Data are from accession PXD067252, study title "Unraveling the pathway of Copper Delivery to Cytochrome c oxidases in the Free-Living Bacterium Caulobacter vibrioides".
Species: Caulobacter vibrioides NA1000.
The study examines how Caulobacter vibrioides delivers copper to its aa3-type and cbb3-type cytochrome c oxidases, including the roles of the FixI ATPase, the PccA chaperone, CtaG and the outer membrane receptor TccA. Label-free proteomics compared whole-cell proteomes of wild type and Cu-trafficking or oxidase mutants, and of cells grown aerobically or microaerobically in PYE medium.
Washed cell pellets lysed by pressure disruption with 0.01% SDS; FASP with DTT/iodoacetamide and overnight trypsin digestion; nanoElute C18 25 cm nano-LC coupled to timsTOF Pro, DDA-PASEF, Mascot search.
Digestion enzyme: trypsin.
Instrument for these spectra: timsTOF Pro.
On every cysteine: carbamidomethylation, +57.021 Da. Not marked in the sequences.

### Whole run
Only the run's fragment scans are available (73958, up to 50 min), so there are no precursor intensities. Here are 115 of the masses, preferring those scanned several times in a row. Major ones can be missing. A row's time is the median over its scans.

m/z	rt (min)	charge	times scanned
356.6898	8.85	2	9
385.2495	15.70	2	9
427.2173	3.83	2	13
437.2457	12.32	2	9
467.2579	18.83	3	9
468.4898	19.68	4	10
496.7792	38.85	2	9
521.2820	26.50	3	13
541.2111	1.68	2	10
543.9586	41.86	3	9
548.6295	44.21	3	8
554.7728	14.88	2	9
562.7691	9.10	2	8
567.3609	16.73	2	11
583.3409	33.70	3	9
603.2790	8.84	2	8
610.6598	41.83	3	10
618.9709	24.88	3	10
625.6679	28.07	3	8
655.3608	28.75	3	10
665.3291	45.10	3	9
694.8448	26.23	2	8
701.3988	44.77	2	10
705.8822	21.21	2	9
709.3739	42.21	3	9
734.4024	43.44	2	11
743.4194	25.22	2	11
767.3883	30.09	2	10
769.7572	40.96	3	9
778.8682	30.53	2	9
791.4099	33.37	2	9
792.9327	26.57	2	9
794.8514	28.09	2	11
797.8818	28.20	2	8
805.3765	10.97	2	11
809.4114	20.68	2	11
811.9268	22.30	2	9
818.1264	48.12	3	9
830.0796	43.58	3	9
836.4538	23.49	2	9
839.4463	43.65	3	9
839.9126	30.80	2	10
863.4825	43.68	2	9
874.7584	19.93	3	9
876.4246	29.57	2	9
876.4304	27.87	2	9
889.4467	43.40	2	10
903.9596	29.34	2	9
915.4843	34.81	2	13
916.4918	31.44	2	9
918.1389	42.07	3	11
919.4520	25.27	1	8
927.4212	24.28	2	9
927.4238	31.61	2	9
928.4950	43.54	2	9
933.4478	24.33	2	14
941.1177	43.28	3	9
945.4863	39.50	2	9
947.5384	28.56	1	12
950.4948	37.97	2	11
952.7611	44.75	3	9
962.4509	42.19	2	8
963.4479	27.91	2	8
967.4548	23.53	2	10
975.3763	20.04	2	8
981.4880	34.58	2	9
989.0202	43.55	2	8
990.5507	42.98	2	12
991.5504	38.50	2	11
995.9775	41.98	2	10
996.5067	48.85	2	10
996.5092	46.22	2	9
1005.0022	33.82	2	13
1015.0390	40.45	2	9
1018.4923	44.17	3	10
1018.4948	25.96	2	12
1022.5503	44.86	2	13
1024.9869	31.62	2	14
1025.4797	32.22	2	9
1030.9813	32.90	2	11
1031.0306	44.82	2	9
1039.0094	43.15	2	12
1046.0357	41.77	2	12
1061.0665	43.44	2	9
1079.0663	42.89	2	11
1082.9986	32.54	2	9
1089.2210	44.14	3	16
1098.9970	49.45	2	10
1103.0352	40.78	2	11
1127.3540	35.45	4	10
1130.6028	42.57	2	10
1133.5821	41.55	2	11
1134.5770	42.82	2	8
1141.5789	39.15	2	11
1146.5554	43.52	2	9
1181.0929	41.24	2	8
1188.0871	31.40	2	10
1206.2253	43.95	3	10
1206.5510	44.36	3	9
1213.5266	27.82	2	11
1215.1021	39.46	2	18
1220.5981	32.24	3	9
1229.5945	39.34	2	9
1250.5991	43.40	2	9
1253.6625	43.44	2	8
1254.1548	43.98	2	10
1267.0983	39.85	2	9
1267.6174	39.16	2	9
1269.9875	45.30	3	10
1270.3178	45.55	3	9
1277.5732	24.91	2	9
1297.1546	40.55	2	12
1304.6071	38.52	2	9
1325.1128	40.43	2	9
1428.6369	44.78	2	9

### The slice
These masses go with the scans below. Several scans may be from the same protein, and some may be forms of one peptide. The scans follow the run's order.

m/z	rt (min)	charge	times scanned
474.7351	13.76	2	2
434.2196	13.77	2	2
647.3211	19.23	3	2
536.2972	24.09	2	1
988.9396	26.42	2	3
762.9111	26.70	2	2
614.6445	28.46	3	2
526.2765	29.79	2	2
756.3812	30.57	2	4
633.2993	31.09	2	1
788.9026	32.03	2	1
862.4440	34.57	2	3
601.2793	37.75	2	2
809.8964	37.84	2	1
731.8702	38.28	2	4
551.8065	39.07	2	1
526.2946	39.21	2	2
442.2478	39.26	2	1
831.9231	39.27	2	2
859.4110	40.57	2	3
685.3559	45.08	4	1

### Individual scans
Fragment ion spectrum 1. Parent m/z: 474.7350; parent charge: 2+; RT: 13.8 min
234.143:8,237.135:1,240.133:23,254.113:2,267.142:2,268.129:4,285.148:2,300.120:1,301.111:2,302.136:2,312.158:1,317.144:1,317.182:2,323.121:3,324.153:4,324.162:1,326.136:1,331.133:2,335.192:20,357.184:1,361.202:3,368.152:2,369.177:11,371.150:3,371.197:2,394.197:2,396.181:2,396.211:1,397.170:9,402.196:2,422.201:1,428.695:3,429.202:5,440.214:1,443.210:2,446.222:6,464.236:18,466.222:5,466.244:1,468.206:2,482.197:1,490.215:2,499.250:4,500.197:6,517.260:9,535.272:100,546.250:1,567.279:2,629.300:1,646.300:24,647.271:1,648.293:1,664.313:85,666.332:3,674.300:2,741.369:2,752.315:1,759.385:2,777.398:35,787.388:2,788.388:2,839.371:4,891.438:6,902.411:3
ID: GNLEAETSK
Confidence in the match: 99%
Interpreted peaks: y2 (234.143); b3-18 (267.142); b3-17 (268.129); AET internal (302.136); y3-18 (317.182); y3 (335.192); b4-18 (396.181); b4-17 (397.170); LEAE internal (443.210); y8^2 (446.222); y4 (464.236); p-17^2 (466.222); b5-17 (468.206); y5-18 (517.260); y5 (535.272); y6-18 (646.300); y6 (664.313); y7-18 (759.385); y7 (777.398); y8 (891.438)

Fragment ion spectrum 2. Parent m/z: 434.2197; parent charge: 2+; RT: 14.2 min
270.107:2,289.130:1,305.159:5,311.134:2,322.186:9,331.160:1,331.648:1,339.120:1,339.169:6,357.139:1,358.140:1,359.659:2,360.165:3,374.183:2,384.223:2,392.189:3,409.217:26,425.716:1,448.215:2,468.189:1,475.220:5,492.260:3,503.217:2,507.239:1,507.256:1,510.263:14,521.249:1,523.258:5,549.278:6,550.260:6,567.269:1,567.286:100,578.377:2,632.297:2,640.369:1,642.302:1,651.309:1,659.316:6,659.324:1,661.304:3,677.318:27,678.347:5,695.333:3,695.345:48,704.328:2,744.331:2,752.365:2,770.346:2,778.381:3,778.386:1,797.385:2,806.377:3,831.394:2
ID: ATQGTSFR
Confidence in the match: 99%
Interpreted peaks: y2-17 (305.159); y2 (322.186); y6-18^2 (339.169); y3-17 (392.189); y3 (409.217); y4 (510.263); y5-18 (549.278); y5-17 (550.260); y5 (567.286); y6 (695.345); y7-18 (778.386)

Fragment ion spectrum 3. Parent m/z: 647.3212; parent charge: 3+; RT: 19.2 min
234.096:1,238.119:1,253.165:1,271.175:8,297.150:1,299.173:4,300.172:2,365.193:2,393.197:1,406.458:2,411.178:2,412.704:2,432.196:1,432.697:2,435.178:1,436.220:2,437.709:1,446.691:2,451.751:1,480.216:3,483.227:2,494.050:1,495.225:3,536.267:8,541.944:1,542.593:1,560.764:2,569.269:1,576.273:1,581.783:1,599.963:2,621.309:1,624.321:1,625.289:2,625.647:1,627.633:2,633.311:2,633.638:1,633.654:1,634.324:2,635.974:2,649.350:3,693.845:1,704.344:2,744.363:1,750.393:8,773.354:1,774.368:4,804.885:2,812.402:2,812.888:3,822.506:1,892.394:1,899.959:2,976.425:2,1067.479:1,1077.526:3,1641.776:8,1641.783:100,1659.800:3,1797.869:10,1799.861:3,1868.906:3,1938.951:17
ID: AAGVPGTHSGSGAS[Dehydrated]ATITSSGGK
Confidence in the match: 10%
Also possible: AAGVPGTHSGS[Dehydrated]GASATITSSGGK 10%; AAGVPGTHS[Dehydrated]GSGASATITSSGGK 5%; none of these 75%
Too few site-determining ions to place the modification firmly.
Interpreted peaks, assuming the first: a4 (271.175); b4 (299.173); PGTHS internal (480.216); y6 (536.267); y14^2 (581.783); y21^3 (599.963); y7 (649.350); y16^2 (693.845); y17^2 (744.363); y8 (750.393); y19-18^2 (812.402); y19-17^2 (812.888); y19 (1641.783); y21 (1797.869); y22 (1868.906)

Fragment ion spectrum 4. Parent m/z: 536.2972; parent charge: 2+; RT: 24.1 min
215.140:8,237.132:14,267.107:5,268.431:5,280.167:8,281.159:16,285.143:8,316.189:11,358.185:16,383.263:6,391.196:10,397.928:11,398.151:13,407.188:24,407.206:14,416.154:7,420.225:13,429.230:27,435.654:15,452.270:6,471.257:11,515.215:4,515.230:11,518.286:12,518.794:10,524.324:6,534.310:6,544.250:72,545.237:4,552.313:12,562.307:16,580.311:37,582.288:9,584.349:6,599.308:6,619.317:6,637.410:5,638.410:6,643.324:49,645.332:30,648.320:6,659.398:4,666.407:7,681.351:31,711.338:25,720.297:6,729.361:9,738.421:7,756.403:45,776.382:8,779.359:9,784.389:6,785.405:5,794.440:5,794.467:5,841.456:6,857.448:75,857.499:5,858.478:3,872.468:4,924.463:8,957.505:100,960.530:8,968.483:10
ID: TITPEQRAR
Confidence in the match: 70%
Also possible: none of these 30%
Interpreted peaks: b2 (215.140); b3 (316.189); y7-18^2 (420.225); y7^2 (429.230); y6 (756.403); y7 (857.448)

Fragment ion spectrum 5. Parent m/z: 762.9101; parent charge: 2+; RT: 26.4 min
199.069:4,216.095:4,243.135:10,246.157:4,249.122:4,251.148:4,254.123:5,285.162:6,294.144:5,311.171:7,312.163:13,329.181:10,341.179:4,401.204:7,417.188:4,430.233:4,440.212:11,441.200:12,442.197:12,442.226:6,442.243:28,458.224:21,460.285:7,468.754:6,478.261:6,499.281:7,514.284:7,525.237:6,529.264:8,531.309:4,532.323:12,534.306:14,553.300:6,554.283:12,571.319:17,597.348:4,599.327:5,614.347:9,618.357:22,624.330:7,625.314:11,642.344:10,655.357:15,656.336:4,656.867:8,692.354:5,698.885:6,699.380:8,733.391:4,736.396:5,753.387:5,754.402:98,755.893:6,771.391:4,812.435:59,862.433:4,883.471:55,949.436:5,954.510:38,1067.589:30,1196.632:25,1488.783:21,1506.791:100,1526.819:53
ID: QSLELAAGHSATIAR
Confidence in the match: 99%
Interpreted peaks: b2-17 (199.069); b2 (216.095); LE internal (243.135); y2 (246.157); b3-18 (311.171); b3 (329.181); b4-18 (440.212); b4-17 (441.200); y9^2 (442.243); b4 (458.224); y4 (460.285); y10-18^2 (468.754); y11^2 (534.306); b5-18 (553.300); b5-17 (554.283); b5 (571.319); a6 (614.347); y6 (618.357); b6-18 (624.330); b6-17 (625.314); b6 (642.344); y13^2 (655.357); y14^2 (698.885); y14^2+i (699.380); b8-17 (753.387); p-17^2 (754.402); y8 (812.435); y9 (883.471); y10 (954.510); y11 (1067.589); y12 (1196.632)

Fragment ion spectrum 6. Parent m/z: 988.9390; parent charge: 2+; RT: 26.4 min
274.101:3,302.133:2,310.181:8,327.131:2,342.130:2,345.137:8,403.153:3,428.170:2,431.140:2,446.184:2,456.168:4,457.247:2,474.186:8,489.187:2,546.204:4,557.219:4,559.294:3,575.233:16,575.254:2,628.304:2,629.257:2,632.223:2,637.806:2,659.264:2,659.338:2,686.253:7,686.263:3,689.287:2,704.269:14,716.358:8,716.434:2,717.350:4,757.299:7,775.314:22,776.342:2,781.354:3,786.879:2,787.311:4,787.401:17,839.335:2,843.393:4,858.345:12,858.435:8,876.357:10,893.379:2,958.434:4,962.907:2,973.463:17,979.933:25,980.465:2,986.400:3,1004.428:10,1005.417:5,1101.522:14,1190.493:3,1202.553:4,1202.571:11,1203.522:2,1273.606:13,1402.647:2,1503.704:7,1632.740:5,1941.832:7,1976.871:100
ID: ASDAETEATQN[Deamidated]AAGTTFYK
Confidence in the match: 99%
Interpreted peaks: b3 (274.101); AET internal (302.133); y2 (310.181); b4-18 (327.131); b4 (345.137); b5-18 (456.168); y3 (457.247); b5 (474.186); b6-18 (557.219); b6 (575.233); y12-18^2 (628.304); y5 (659.338); b7-18 (686.263); b7 (704.269); y6 (716.358); b8-18 (757.299); b8 (775.314); y7 (787.401); y16-18^2 (843.393); b9-18 (858.345); y8 (858.435); b9 (876.357); y9 (973.463); p-18^2 (979.933); b10-18 (986.400); b10 (1004.428); y10 (1101.522); b12 (1190.493); y11 (1202.571); y12 (1273.606); y13 (1402.647); y14 (1503.704); y15 (1632.740); p (1976.871)

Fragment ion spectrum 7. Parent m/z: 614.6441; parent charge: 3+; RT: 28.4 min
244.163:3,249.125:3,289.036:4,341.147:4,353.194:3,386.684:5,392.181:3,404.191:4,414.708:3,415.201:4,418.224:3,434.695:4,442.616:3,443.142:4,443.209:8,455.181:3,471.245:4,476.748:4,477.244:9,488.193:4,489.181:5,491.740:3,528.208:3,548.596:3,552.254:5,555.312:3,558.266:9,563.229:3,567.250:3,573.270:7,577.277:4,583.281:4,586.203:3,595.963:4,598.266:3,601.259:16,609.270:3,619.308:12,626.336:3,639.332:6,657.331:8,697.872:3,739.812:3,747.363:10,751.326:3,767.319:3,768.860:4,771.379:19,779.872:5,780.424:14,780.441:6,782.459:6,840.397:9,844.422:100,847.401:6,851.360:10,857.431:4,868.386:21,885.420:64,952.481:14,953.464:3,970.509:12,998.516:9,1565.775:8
ID: YLGHSVNNIPQDM[Oxidation]LPK
Confidence in the match: 99%
Interpreted peaks: y2 (244.163); PQD internal (341.147); b8-17^2 (434.695); b8^2 (443.209); y5-64 (555.312); b5 (558.266); PQDM[Oxidation]L internal (601.259); y5 (619.308); b6-18 (639.332); b6 (657.331); y6 (747.363); b7 (771.379); y7-64 (780.424); y7 (844.422); b8-17 (868.386); b8 (885.420); a9 (970.509); b9 (998.516); y14 (1565.775)

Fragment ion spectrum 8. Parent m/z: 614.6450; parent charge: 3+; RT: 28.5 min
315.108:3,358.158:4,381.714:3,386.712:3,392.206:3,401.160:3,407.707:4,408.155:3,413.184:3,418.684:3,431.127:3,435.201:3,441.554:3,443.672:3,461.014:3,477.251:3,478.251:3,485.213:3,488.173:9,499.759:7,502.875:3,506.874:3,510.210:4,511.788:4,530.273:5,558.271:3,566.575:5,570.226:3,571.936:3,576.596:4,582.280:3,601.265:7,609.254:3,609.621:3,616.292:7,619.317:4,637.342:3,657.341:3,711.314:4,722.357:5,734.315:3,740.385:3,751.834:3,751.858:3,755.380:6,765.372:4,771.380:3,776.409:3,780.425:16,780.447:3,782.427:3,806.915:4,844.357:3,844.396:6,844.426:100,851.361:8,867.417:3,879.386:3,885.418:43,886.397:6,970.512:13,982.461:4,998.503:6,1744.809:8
The same precursor as scan 7 and at about the same time. The peaks in common include scan 7's b5, b6, b7, b8, b9, y5 and y7.
ID: YLGHSVNNIPQDM[Oxidation]LPK
Confidence in the match: 90%
Interpreted peaks: b9^2 (499.759); a5 (530.273); b5 (558.271); PQDM[Oxidation]L internal (601.265); y5 (619.317); b6 (657.341); b7 (771.380); y7-64 (780.425); y7 (844.426); b8-18 (867.417); b8 (885.418); a9 (970.512); b9 (998.503)

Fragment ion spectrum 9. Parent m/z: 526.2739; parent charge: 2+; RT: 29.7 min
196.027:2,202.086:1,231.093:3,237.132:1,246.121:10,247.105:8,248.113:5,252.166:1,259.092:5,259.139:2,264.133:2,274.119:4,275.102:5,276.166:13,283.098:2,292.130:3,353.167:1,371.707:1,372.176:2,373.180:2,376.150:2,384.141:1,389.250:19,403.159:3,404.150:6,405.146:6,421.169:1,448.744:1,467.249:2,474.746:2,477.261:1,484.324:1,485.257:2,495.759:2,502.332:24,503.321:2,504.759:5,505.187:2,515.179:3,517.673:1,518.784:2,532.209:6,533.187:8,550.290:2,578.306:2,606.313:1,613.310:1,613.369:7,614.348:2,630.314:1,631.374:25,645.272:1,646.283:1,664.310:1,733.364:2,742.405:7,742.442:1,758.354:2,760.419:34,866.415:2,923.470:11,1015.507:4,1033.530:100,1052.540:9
ID: QYEELITR
Confidence in the match: 99%
Interpreted peaks: EE internal (259.092); y2-17 (259.139); a2 (264.133); b2-18 (274.119); b2-17 (275.102); y2 (276.166); b2 (292.130); y6-18^2 (371.707); EEL internal (372.176); y3 (389.250); b3-18 (403.159); b3 (421.169); y4-18 (484.324); EELI internal (485.257); y4 (502.332); b4-18 (532.209); b4-17 (533.187); y5-18 (613.369); y5-17 (614.348); y5 (631.374); y6-18 (742.405); y6 (760.419); y7 (923.470)

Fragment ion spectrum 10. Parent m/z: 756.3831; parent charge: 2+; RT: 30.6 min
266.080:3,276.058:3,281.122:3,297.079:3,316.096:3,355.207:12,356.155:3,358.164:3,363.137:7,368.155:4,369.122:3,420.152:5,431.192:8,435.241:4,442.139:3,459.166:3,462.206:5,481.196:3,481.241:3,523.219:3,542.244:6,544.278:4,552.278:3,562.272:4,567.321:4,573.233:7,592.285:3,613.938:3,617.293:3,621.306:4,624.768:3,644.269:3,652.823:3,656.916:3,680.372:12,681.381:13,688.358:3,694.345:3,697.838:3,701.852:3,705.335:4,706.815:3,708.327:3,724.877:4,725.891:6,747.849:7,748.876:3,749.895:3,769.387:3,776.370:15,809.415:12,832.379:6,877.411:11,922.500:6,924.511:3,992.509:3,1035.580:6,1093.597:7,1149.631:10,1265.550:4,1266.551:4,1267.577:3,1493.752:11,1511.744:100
ID: M[Oxidation]SQGGLLEPLDHAK
Confidence in the match: 99%
Interpreted peaks: y3 (355.207); b4-64 (356.155); b3 (363.137); b4 (420.152); b5-18 (459.166); b6-17 (573.233); y6 (680.372); y7 (809.415); b8 (832.379); y8 (922.500); y9 (1035.580); y11 (1149.631); p (1511.744)

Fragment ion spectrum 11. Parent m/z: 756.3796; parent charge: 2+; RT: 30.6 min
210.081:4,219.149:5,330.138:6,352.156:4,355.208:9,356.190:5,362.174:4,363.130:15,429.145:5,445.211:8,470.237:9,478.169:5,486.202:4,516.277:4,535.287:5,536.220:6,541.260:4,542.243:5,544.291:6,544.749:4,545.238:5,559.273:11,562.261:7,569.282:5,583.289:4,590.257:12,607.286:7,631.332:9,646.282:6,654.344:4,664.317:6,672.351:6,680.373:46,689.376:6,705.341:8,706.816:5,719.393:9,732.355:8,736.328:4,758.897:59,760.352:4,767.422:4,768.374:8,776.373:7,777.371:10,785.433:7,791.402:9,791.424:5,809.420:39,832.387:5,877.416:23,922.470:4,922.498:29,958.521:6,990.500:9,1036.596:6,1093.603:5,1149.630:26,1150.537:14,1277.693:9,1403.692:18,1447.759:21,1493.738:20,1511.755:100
Same precursor as scan 10 and at about the same time. The peaks in common include that scan's b3, b8, y3, y6, y7, y8 and y11.
ID: M[Oxidation]SQGGLLEPLDHAK
Confidence in the match: 99%
Interpreted peaks: SQGG internal (330.138); y3 (355.208); b3 (363.130); y4 (470.237); b6 (590.257); y6 (680.373); y7-18 (791.402); y7 (809.420); b8 (832.387); y8 (922.498); y11 (1149.630); y12 (1277.693); p (1511.755)

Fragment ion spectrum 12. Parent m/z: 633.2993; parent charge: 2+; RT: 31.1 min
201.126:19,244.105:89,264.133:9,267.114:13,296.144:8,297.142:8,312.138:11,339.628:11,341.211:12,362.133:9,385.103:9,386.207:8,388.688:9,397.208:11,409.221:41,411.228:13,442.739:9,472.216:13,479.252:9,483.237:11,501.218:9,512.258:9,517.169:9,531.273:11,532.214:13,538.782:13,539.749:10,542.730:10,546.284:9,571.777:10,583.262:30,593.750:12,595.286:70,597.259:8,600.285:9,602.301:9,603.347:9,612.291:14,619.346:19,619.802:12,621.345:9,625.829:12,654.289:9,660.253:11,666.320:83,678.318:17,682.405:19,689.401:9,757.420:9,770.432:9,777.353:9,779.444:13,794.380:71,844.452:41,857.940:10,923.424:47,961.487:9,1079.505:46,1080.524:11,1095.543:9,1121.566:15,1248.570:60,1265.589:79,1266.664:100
ID: WGVEQAADYAR
Confidence in the match: 99%
Interpreted peaks: b2 (244.105); y7-18^2 (388.688); y3 (409.221); b4 (472.216); b5-17 (583.262); y5 (595.286); b5 (600.285); b6-17 (654.289); y6 (666.320); y7-17 (777.353); y7 (794.380); y8 (923.424); y10 (1079.505); p (1265.589)

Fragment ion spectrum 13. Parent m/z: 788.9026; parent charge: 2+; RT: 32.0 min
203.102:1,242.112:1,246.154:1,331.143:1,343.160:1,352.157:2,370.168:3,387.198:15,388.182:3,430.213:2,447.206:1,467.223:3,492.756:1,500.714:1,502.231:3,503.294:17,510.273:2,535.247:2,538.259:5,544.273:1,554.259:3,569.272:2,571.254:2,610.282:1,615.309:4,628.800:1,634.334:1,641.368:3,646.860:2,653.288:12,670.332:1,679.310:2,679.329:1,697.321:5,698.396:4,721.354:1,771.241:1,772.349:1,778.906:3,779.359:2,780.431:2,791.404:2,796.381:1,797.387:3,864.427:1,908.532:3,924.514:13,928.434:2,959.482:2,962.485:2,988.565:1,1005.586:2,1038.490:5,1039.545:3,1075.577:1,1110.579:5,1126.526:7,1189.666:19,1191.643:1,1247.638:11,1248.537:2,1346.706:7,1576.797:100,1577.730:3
ID: TEVHADPLVIDPDR
Confidence in the match: 99%
Interpreted peaks: a2 (203.102); y3-17 (370.168); y3 (387.198); b4 (467.223); b5 (538.259); y5 (615.309); b6 (653.288); y8 (924.514); b9 (962.485); y9 (1039.545); b10 (1075.577); y10 (1110.579); y11 (1247.638); y12 (1346.706); p (1576.797)
Another precursor seems to contribute: AGSATPSPPIGPALGQR, charge 2, m/z 788.93; its peaks: b5 (388.182); y6 (641.368); y7 (698.396); y9 (908.532); y10 (1005.586); y12 (1189.666)

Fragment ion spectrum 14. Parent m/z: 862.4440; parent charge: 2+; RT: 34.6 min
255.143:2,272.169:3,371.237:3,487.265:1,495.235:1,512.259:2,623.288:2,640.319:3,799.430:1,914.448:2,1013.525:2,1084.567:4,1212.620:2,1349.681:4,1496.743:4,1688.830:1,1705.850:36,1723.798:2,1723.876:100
ID: QVFHQAVDELADVPR
Confidence in the match: 99%
Interpreted peaks: y2-17 (255.143); y2 (272.169); y3 (371.237); b4-17 (495.235); b4 (512.259); b5-17 (623.288); b5 (640.319); y7 (799.430); y8 (914.448); y9 (1013.525); y10 (1084.567); y11 (1212.620); y12 (1349.681); y13 (1496.743); p (1723.876)

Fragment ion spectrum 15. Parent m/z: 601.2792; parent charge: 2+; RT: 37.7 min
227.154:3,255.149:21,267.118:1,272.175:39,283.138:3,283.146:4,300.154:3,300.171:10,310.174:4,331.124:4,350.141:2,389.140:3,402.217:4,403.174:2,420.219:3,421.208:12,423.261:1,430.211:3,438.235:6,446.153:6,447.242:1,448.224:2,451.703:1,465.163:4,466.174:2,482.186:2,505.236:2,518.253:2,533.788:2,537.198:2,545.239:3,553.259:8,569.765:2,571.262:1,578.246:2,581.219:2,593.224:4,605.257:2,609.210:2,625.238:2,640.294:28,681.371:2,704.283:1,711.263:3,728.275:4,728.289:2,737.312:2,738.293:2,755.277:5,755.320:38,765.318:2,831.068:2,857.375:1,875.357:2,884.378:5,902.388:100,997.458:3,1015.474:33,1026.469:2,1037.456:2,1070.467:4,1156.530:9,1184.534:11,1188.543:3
ID: WLFDSDQYK
Confidence in the match: 99%
Interpreted peaks: a2 (272.175); b2 (300.171); y2 (310.174); SDQ internal (331.124); y3-17 (421.208); y3 (438.235); DSDQ internal (446.153); b3 (447.242); y7^2 (451.703); FDSD internal (465.163); y4 (553.259); y5 (640.294); y6-18 (737.312); y6-17 (738.293); y6 (755.320); b7-17 (875.357); y7-18 (884.378); y7 (902.388); y8-18 (997.458); y8 (1015.474)

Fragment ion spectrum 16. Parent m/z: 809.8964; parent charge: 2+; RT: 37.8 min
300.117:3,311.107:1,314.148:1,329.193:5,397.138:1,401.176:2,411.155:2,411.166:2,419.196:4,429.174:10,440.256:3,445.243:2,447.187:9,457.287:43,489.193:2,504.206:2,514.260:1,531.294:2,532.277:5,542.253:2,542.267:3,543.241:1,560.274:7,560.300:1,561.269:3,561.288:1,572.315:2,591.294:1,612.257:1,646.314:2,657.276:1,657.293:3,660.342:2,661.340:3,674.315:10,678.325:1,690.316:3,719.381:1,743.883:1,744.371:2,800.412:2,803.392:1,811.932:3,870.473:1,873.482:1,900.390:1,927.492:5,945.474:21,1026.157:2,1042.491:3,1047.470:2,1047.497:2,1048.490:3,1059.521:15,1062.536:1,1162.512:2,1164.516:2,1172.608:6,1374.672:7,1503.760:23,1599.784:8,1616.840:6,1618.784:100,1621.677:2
ID: DPSFLNPEFDPGRK
Confidence in the match: 99%
Interpreted peaks: b3 (300.117); b4-18 (429.174); y4-17 (440.256); PSFL internal (445.243); b4 (447.187); y4 (457.287); a5 (532.277); b5-18 (542.267); b5 (560.274); y5 (572.315); b6-17 (657.293); y11^2 (660.342); b6 (674.315); y6 (719.381); y8 (945.474); y9-17 (1042.491); b9 (1047.470); y9 (1059.521); b10 (1162.512); y10 (1172.608); y13 (1503.760); p (1618.784)

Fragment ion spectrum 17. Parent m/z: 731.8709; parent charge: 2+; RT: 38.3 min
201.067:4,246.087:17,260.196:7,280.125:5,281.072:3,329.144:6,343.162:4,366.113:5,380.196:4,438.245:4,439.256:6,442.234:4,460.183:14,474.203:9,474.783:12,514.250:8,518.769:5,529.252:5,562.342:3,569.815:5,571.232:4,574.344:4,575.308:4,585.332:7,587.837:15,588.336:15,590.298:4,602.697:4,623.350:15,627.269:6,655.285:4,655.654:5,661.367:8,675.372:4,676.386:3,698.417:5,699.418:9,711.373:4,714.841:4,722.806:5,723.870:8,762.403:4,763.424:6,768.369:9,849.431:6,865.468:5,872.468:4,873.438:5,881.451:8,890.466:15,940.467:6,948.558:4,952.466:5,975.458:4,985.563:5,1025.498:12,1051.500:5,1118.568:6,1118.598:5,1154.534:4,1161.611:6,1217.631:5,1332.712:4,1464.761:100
ID: MNVDLQSTWQLK
Confidence in the match: 99%
Interpreted peaks: b2 (246.087); y2 (260.196); b4 (460.183); y4 (574.344); y5 (675.372); y6 (762.403); y7-18 (872.468); y7-17 (873.438); y7 (890.466); y8-18 (985.563); y9 (1118.598); y10 (1217.631)

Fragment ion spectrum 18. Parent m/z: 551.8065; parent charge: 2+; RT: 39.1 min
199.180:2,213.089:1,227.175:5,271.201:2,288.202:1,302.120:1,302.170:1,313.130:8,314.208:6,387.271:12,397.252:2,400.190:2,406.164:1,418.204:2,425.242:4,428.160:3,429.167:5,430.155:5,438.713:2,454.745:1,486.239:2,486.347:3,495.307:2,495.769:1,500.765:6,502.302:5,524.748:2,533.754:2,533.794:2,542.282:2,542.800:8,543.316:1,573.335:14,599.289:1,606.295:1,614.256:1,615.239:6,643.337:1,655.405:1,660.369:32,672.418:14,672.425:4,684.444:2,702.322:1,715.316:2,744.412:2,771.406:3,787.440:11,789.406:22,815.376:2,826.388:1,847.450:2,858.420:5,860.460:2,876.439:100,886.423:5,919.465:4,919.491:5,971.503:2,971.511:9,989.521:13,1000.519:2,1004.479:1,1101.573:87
ID: LLSESADLVR
Confidence in the match: 99%
Interpreted peaks: a2 (199.180); b2 (227.175); b3 (314.208); y3 (387.271); b4-18 (425.242); y4 (502.302); p-18^2 (542.800); y5 (573.335); y6-17 (643.337); y6 (660.369); y7-18 (771.406); y7 (789.406); y8-18 (858.420); y8 (876.439); y9-18 (971.511); y9 (989.521)

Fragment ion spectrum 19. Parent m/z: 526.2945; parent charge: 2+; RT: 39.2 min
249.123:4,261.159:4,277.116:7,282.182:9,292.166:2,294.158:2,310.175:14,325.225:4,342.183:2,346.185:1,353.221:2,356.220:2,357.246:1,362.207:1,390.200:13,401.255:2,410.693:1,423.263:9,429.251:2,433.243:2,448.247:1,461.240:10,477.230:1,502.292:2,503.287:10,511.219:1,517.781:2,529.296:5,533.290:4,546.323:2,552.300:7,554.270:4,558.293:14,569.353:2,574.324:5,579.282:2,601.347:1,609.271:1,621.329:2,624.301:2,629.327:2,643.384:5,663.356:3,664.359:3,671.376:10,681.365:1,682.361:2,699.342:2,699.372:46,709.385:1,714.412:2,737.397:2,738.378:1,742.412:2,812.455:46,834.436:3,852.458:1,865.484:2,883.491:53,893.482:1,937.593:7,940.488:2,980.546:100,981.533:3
ID: APALFELYK
Confidence in the match: 99%
Interpreted peaks: FE-28 internal (249.123); LF internal (261.159); FE internal (277.116); PAL internal (282.182); y2-18 (292.166); y2 (310.175); a4 (325.225); b4 (353.221); LFE internal (390.200); y3 (423.263); PALF internal (429.251); y7-18^2 (433.243); ALFE internal (461.240); LFEL internal (503.287); p-17^2 (517.781); y4 (552.300); PALFE internal (558.293); b6 (629.327); PALFEL internal (671.376); y5-18 (681.365); y5 (699.372); b7 (742.412); y6 (812.455); y7-18 (865.484); y7 (883.491); y8 (980.546)

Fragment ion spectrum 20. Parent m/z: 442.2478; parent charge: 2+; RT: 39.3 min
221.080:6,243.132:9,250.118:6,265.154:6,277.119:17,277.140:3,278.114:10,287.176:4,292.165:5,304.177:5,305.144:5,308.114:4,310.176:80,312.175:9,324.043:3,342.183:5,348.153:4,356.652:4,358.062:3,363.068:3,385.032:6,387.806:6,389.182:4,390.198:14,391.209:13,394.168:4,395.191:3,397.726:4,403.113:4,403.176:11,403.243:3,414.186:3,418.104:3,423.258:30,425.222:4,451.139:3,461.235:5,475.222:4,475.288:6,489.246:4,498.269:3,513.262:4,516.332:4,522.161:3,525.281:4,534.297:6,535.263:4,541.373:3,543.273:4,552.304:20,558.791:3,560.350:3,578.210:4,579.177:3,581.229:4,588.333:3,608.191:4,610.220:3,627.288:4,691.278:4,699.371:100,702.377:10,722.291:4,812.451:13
Compared with scan 19, this peptide measures about 168.09 Da lighter. Recurring here: that scan's y2, y3, y4, y5 and y6. Shifted by that mass: scan 19's b6 to 461.235 (b4 here).
ID: ALFELYK
Confidence in the match: 99%
Interpreted peaks: EL internal (243.132); FE internal (277.119); y2-18 (292.165); y2 (310.176); y6-18^2 (397.726); y3 (423.258); b4 (461.235); y4-18 (534.297); y4 (552.304); y5 (699.371); y6 (812.451)

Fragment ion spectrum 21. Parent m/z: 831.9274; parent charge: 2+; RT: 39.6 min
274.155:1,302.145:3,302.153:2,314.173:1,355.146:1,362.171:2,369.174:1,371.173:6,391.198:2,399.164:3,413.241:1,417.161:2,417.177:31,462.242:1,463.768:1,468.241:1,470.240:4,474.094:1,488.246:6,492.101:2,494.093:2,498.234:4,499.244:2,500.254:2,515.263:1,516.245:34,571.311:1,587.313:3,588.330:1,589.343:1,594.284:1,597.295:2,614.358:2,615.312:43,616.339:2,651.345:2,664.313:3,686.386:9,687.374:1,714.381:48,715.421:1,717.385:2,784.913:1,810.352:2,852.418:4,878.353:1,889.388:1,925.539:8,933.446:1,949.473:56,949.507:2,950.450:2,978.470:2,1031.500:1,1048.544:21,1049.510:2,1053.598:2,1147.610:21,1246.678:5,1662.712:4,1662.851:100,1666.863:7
ID: PGFDVVVPSNEFVTR
Confidence in the match: 99%
Interpreted peaks: a3 (274.155); b3 (302.153); DVV internal (314.173); FDV internal (362.171); b4-18 (399.164); DVVV internal (413.241); b4 (417.177); b5-18 (498.234); b5 (516.245); b6 (615.312); y5 (651.345); a7 (686.386); b7 (714.381); y7 (852.418); y8 (949.473); y9 (1048.544); y10 (1147.610); y11 (1246.678); p (1662.851)

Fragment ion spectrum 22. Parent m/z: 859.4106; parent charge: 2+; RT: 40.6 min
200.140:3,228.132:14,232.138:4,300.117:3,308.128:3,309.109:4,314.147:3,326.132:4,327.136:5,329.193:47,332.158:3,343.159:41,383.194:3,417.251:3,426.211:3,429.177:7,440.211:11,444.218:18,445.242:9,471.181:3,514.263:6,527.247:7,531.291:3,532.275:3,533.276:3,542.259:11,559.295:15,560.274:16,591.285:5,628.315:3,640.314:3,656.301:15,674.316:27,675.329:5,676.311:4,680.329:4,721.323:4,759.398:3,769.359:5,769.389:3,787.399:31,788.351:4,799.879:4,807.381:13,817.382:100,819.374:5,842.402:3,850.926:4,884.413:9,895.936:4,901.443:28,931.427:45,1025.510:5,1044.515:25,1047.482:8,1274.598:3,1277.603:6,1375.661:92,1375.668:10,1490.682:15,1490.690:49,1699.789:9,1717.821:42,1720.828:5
ID: NIDPSFLNPEFDPGR
Confidence in the match: 99%
Interpreted peaks: a2 (200.140); b2 (228.132); y2 (232.138); DPS internal (300.117); PSF-18 internal (314.147); b3-17 (326.132); y3 (329.193); PSF internal (332.158); b3 (343.159); y4-18 (426.211); b4 (440.211); y4 (444.218); PSFL internal (445.242); b5 (527.247); y5 (591.285); b6-18 (656.301); b6 (674.316); a7 (759.398); b7-18 (769.389); b7 (787.399); y7 (817.382); b8-17 (884.413); b8 (901.443); y8 (931.427); y9 (1044.515); b11 (1274.598); y12 (1375.661); y13 (1490.690); p (1717.821)

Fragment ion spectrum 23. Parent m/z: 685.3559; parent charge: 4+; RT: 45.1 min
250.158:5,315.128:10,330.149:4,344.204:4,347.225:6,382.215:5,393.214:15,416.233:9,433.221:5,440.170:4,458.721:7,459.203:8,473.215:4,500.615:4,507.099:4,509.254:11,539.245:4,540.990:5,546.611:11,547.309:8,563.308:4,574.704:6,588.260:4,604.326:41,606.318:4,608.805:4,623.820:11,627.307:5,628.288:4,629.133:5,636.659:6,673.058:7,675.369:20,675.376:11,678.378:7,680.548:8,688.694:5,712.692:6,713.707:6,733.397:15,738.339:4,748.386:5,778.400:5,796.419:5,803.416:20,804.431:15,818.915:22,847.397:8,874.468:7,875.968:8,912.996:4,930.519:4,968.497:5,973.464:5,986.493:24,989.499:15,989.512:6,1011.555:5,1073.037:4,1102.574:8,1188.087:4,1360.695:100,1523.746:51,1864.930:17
ID: GAPRPNNAHAFINYLLDAQAGAEISK
Confidence in the match: 99%
Interpreted peaks: DAQ internal (315.128); y3 (347.225); b4 (382.215); y8-18^2 (393.214); y5 (547.309); y6 (604.326); b12^2 (623.820); y7 (675.369); b19^3 (688.694); b8 (778.400); y8 (803.416); b15^2 (818.915); y9 (874.468); b18^2 (968.497); b10 (986.493); y10 (989.499); y11 (1102.574); b23-17^2 (1188.087); b13 (1360.695); b14 (1523.746); b17 (1864.930)

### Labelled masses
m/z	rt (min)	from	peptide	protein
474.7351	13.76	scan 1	GNLEAETSK	TonB-dependent outer membrane receptor (A0A0H3C8S1)
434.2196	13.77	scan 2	ATQGTSFR	TonB-dependent outer membrane receptor (A0A0H3C8S1)
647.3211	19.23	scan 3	AAGVPGTHSGSGAS[Dehydrated]ATITSSGGK (only a guess)	TonB-dependent outer membrane receptor (A0A0H3C8S1), if the peptide is right
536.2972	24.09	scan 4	TITPEQRAR (uncertain)	Organic solvent resistance transport system Ttg2D protein (A0A0H3CD94), if the peptide is right
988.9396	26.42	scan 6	ASDAETEATQN[Deamidated]AAGTTFYK	TonB-dependent outer membrane receptor (A0A0H3C8S1)
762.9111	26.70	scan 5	QSLELAAGHSATIAR	phyK
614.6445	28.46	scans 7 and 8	YLGHSVNNIPQDM[Oxidation]LPK	Putrescine-binding periplasmic protein (A0A0H3CBV6)
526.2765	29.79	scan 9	QYEELITR	Putrescine-binding periplasmic protein (A0A0H3CBV6)
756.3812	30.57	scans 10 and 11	M[Oxidation]SQGGLLEPLDHAK	Putrescine-binding periplasmic protein (A0A0H3CBV6)
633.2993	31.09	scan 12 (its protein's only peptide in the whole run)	WGVEQAADYAR	parE1 (rests on one peptide)
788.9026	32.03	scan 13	TEVHADPLVIDPDR	phyK
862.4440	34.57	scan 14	QVFHQAVDELADVPR	Organic solvent resistance transport system Ttg2D protein (A0A0H3CD94)
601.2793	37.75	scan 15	WLFDSDQYK	Putrescine-binding periplasmic protein (A0A0H3CBV6)
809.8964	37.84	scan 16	DPSFLNPEFDPGRK	Putrescine-binding periplasmic protein (A0A0H3CBV6)
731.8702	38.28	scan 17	MNVDLQSTWQLK	TonB-dependent outer membrane receptor (A0A0H3C8S1)
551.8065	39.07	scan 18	LLSESADLVR	Putrescine-binding periplasmic protein (A0A0H3CBV6)
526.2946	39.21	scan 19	APALFELYK	TonB-dependent outer membrane receptor (A0A0H3C8S1)
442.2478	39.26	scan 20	ALFELYK	TonB-dependent outer membrane receptor (A0A0H3C8S1)
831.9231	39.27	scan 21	PGFDVVVPSNEFVTR	Putrescine-binding periplasmic protein (A0A0H3CBV6)
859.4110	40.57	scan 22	NIDPSFLNPEFDPGR	Putrescine-binding periplasmic protein (A0A0H3CBV6)
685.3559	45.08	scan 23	GAPRPNNAHAFINYLLDAQAGAEISK	Putrescine-binding periplasmic protein (A0A0H3CBV6)

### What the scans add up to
- Scans 1, 2, 6, 17, 19 and 20: 6 peptides of TonB-dependent outer membrane receptor (CCNA_01155, A0A0H3C8S1). These scans cover residues 647-663, 723-731, 830-841 and 888-906 of its 977 residues. Scan 3 may belong here too.
- Scans 5 and 13: 2 peptides of histidine kinase (phyK, A0A0H3CDH4). These scans cover residues 51-65 and 455-468 of its 567 residues.
- Scans 7, 8, 9, 10, 11, 15, 16, 18, 21, 22 and 23: 9 peptides of Putrescine-binding periplasmic protein (CCNA_03239, A0A0H3CBV6). These scans cover residues 95-123, 129-144, 172-180, 185-194, 199-214, 284-309 and 357-364 of its 368 residues.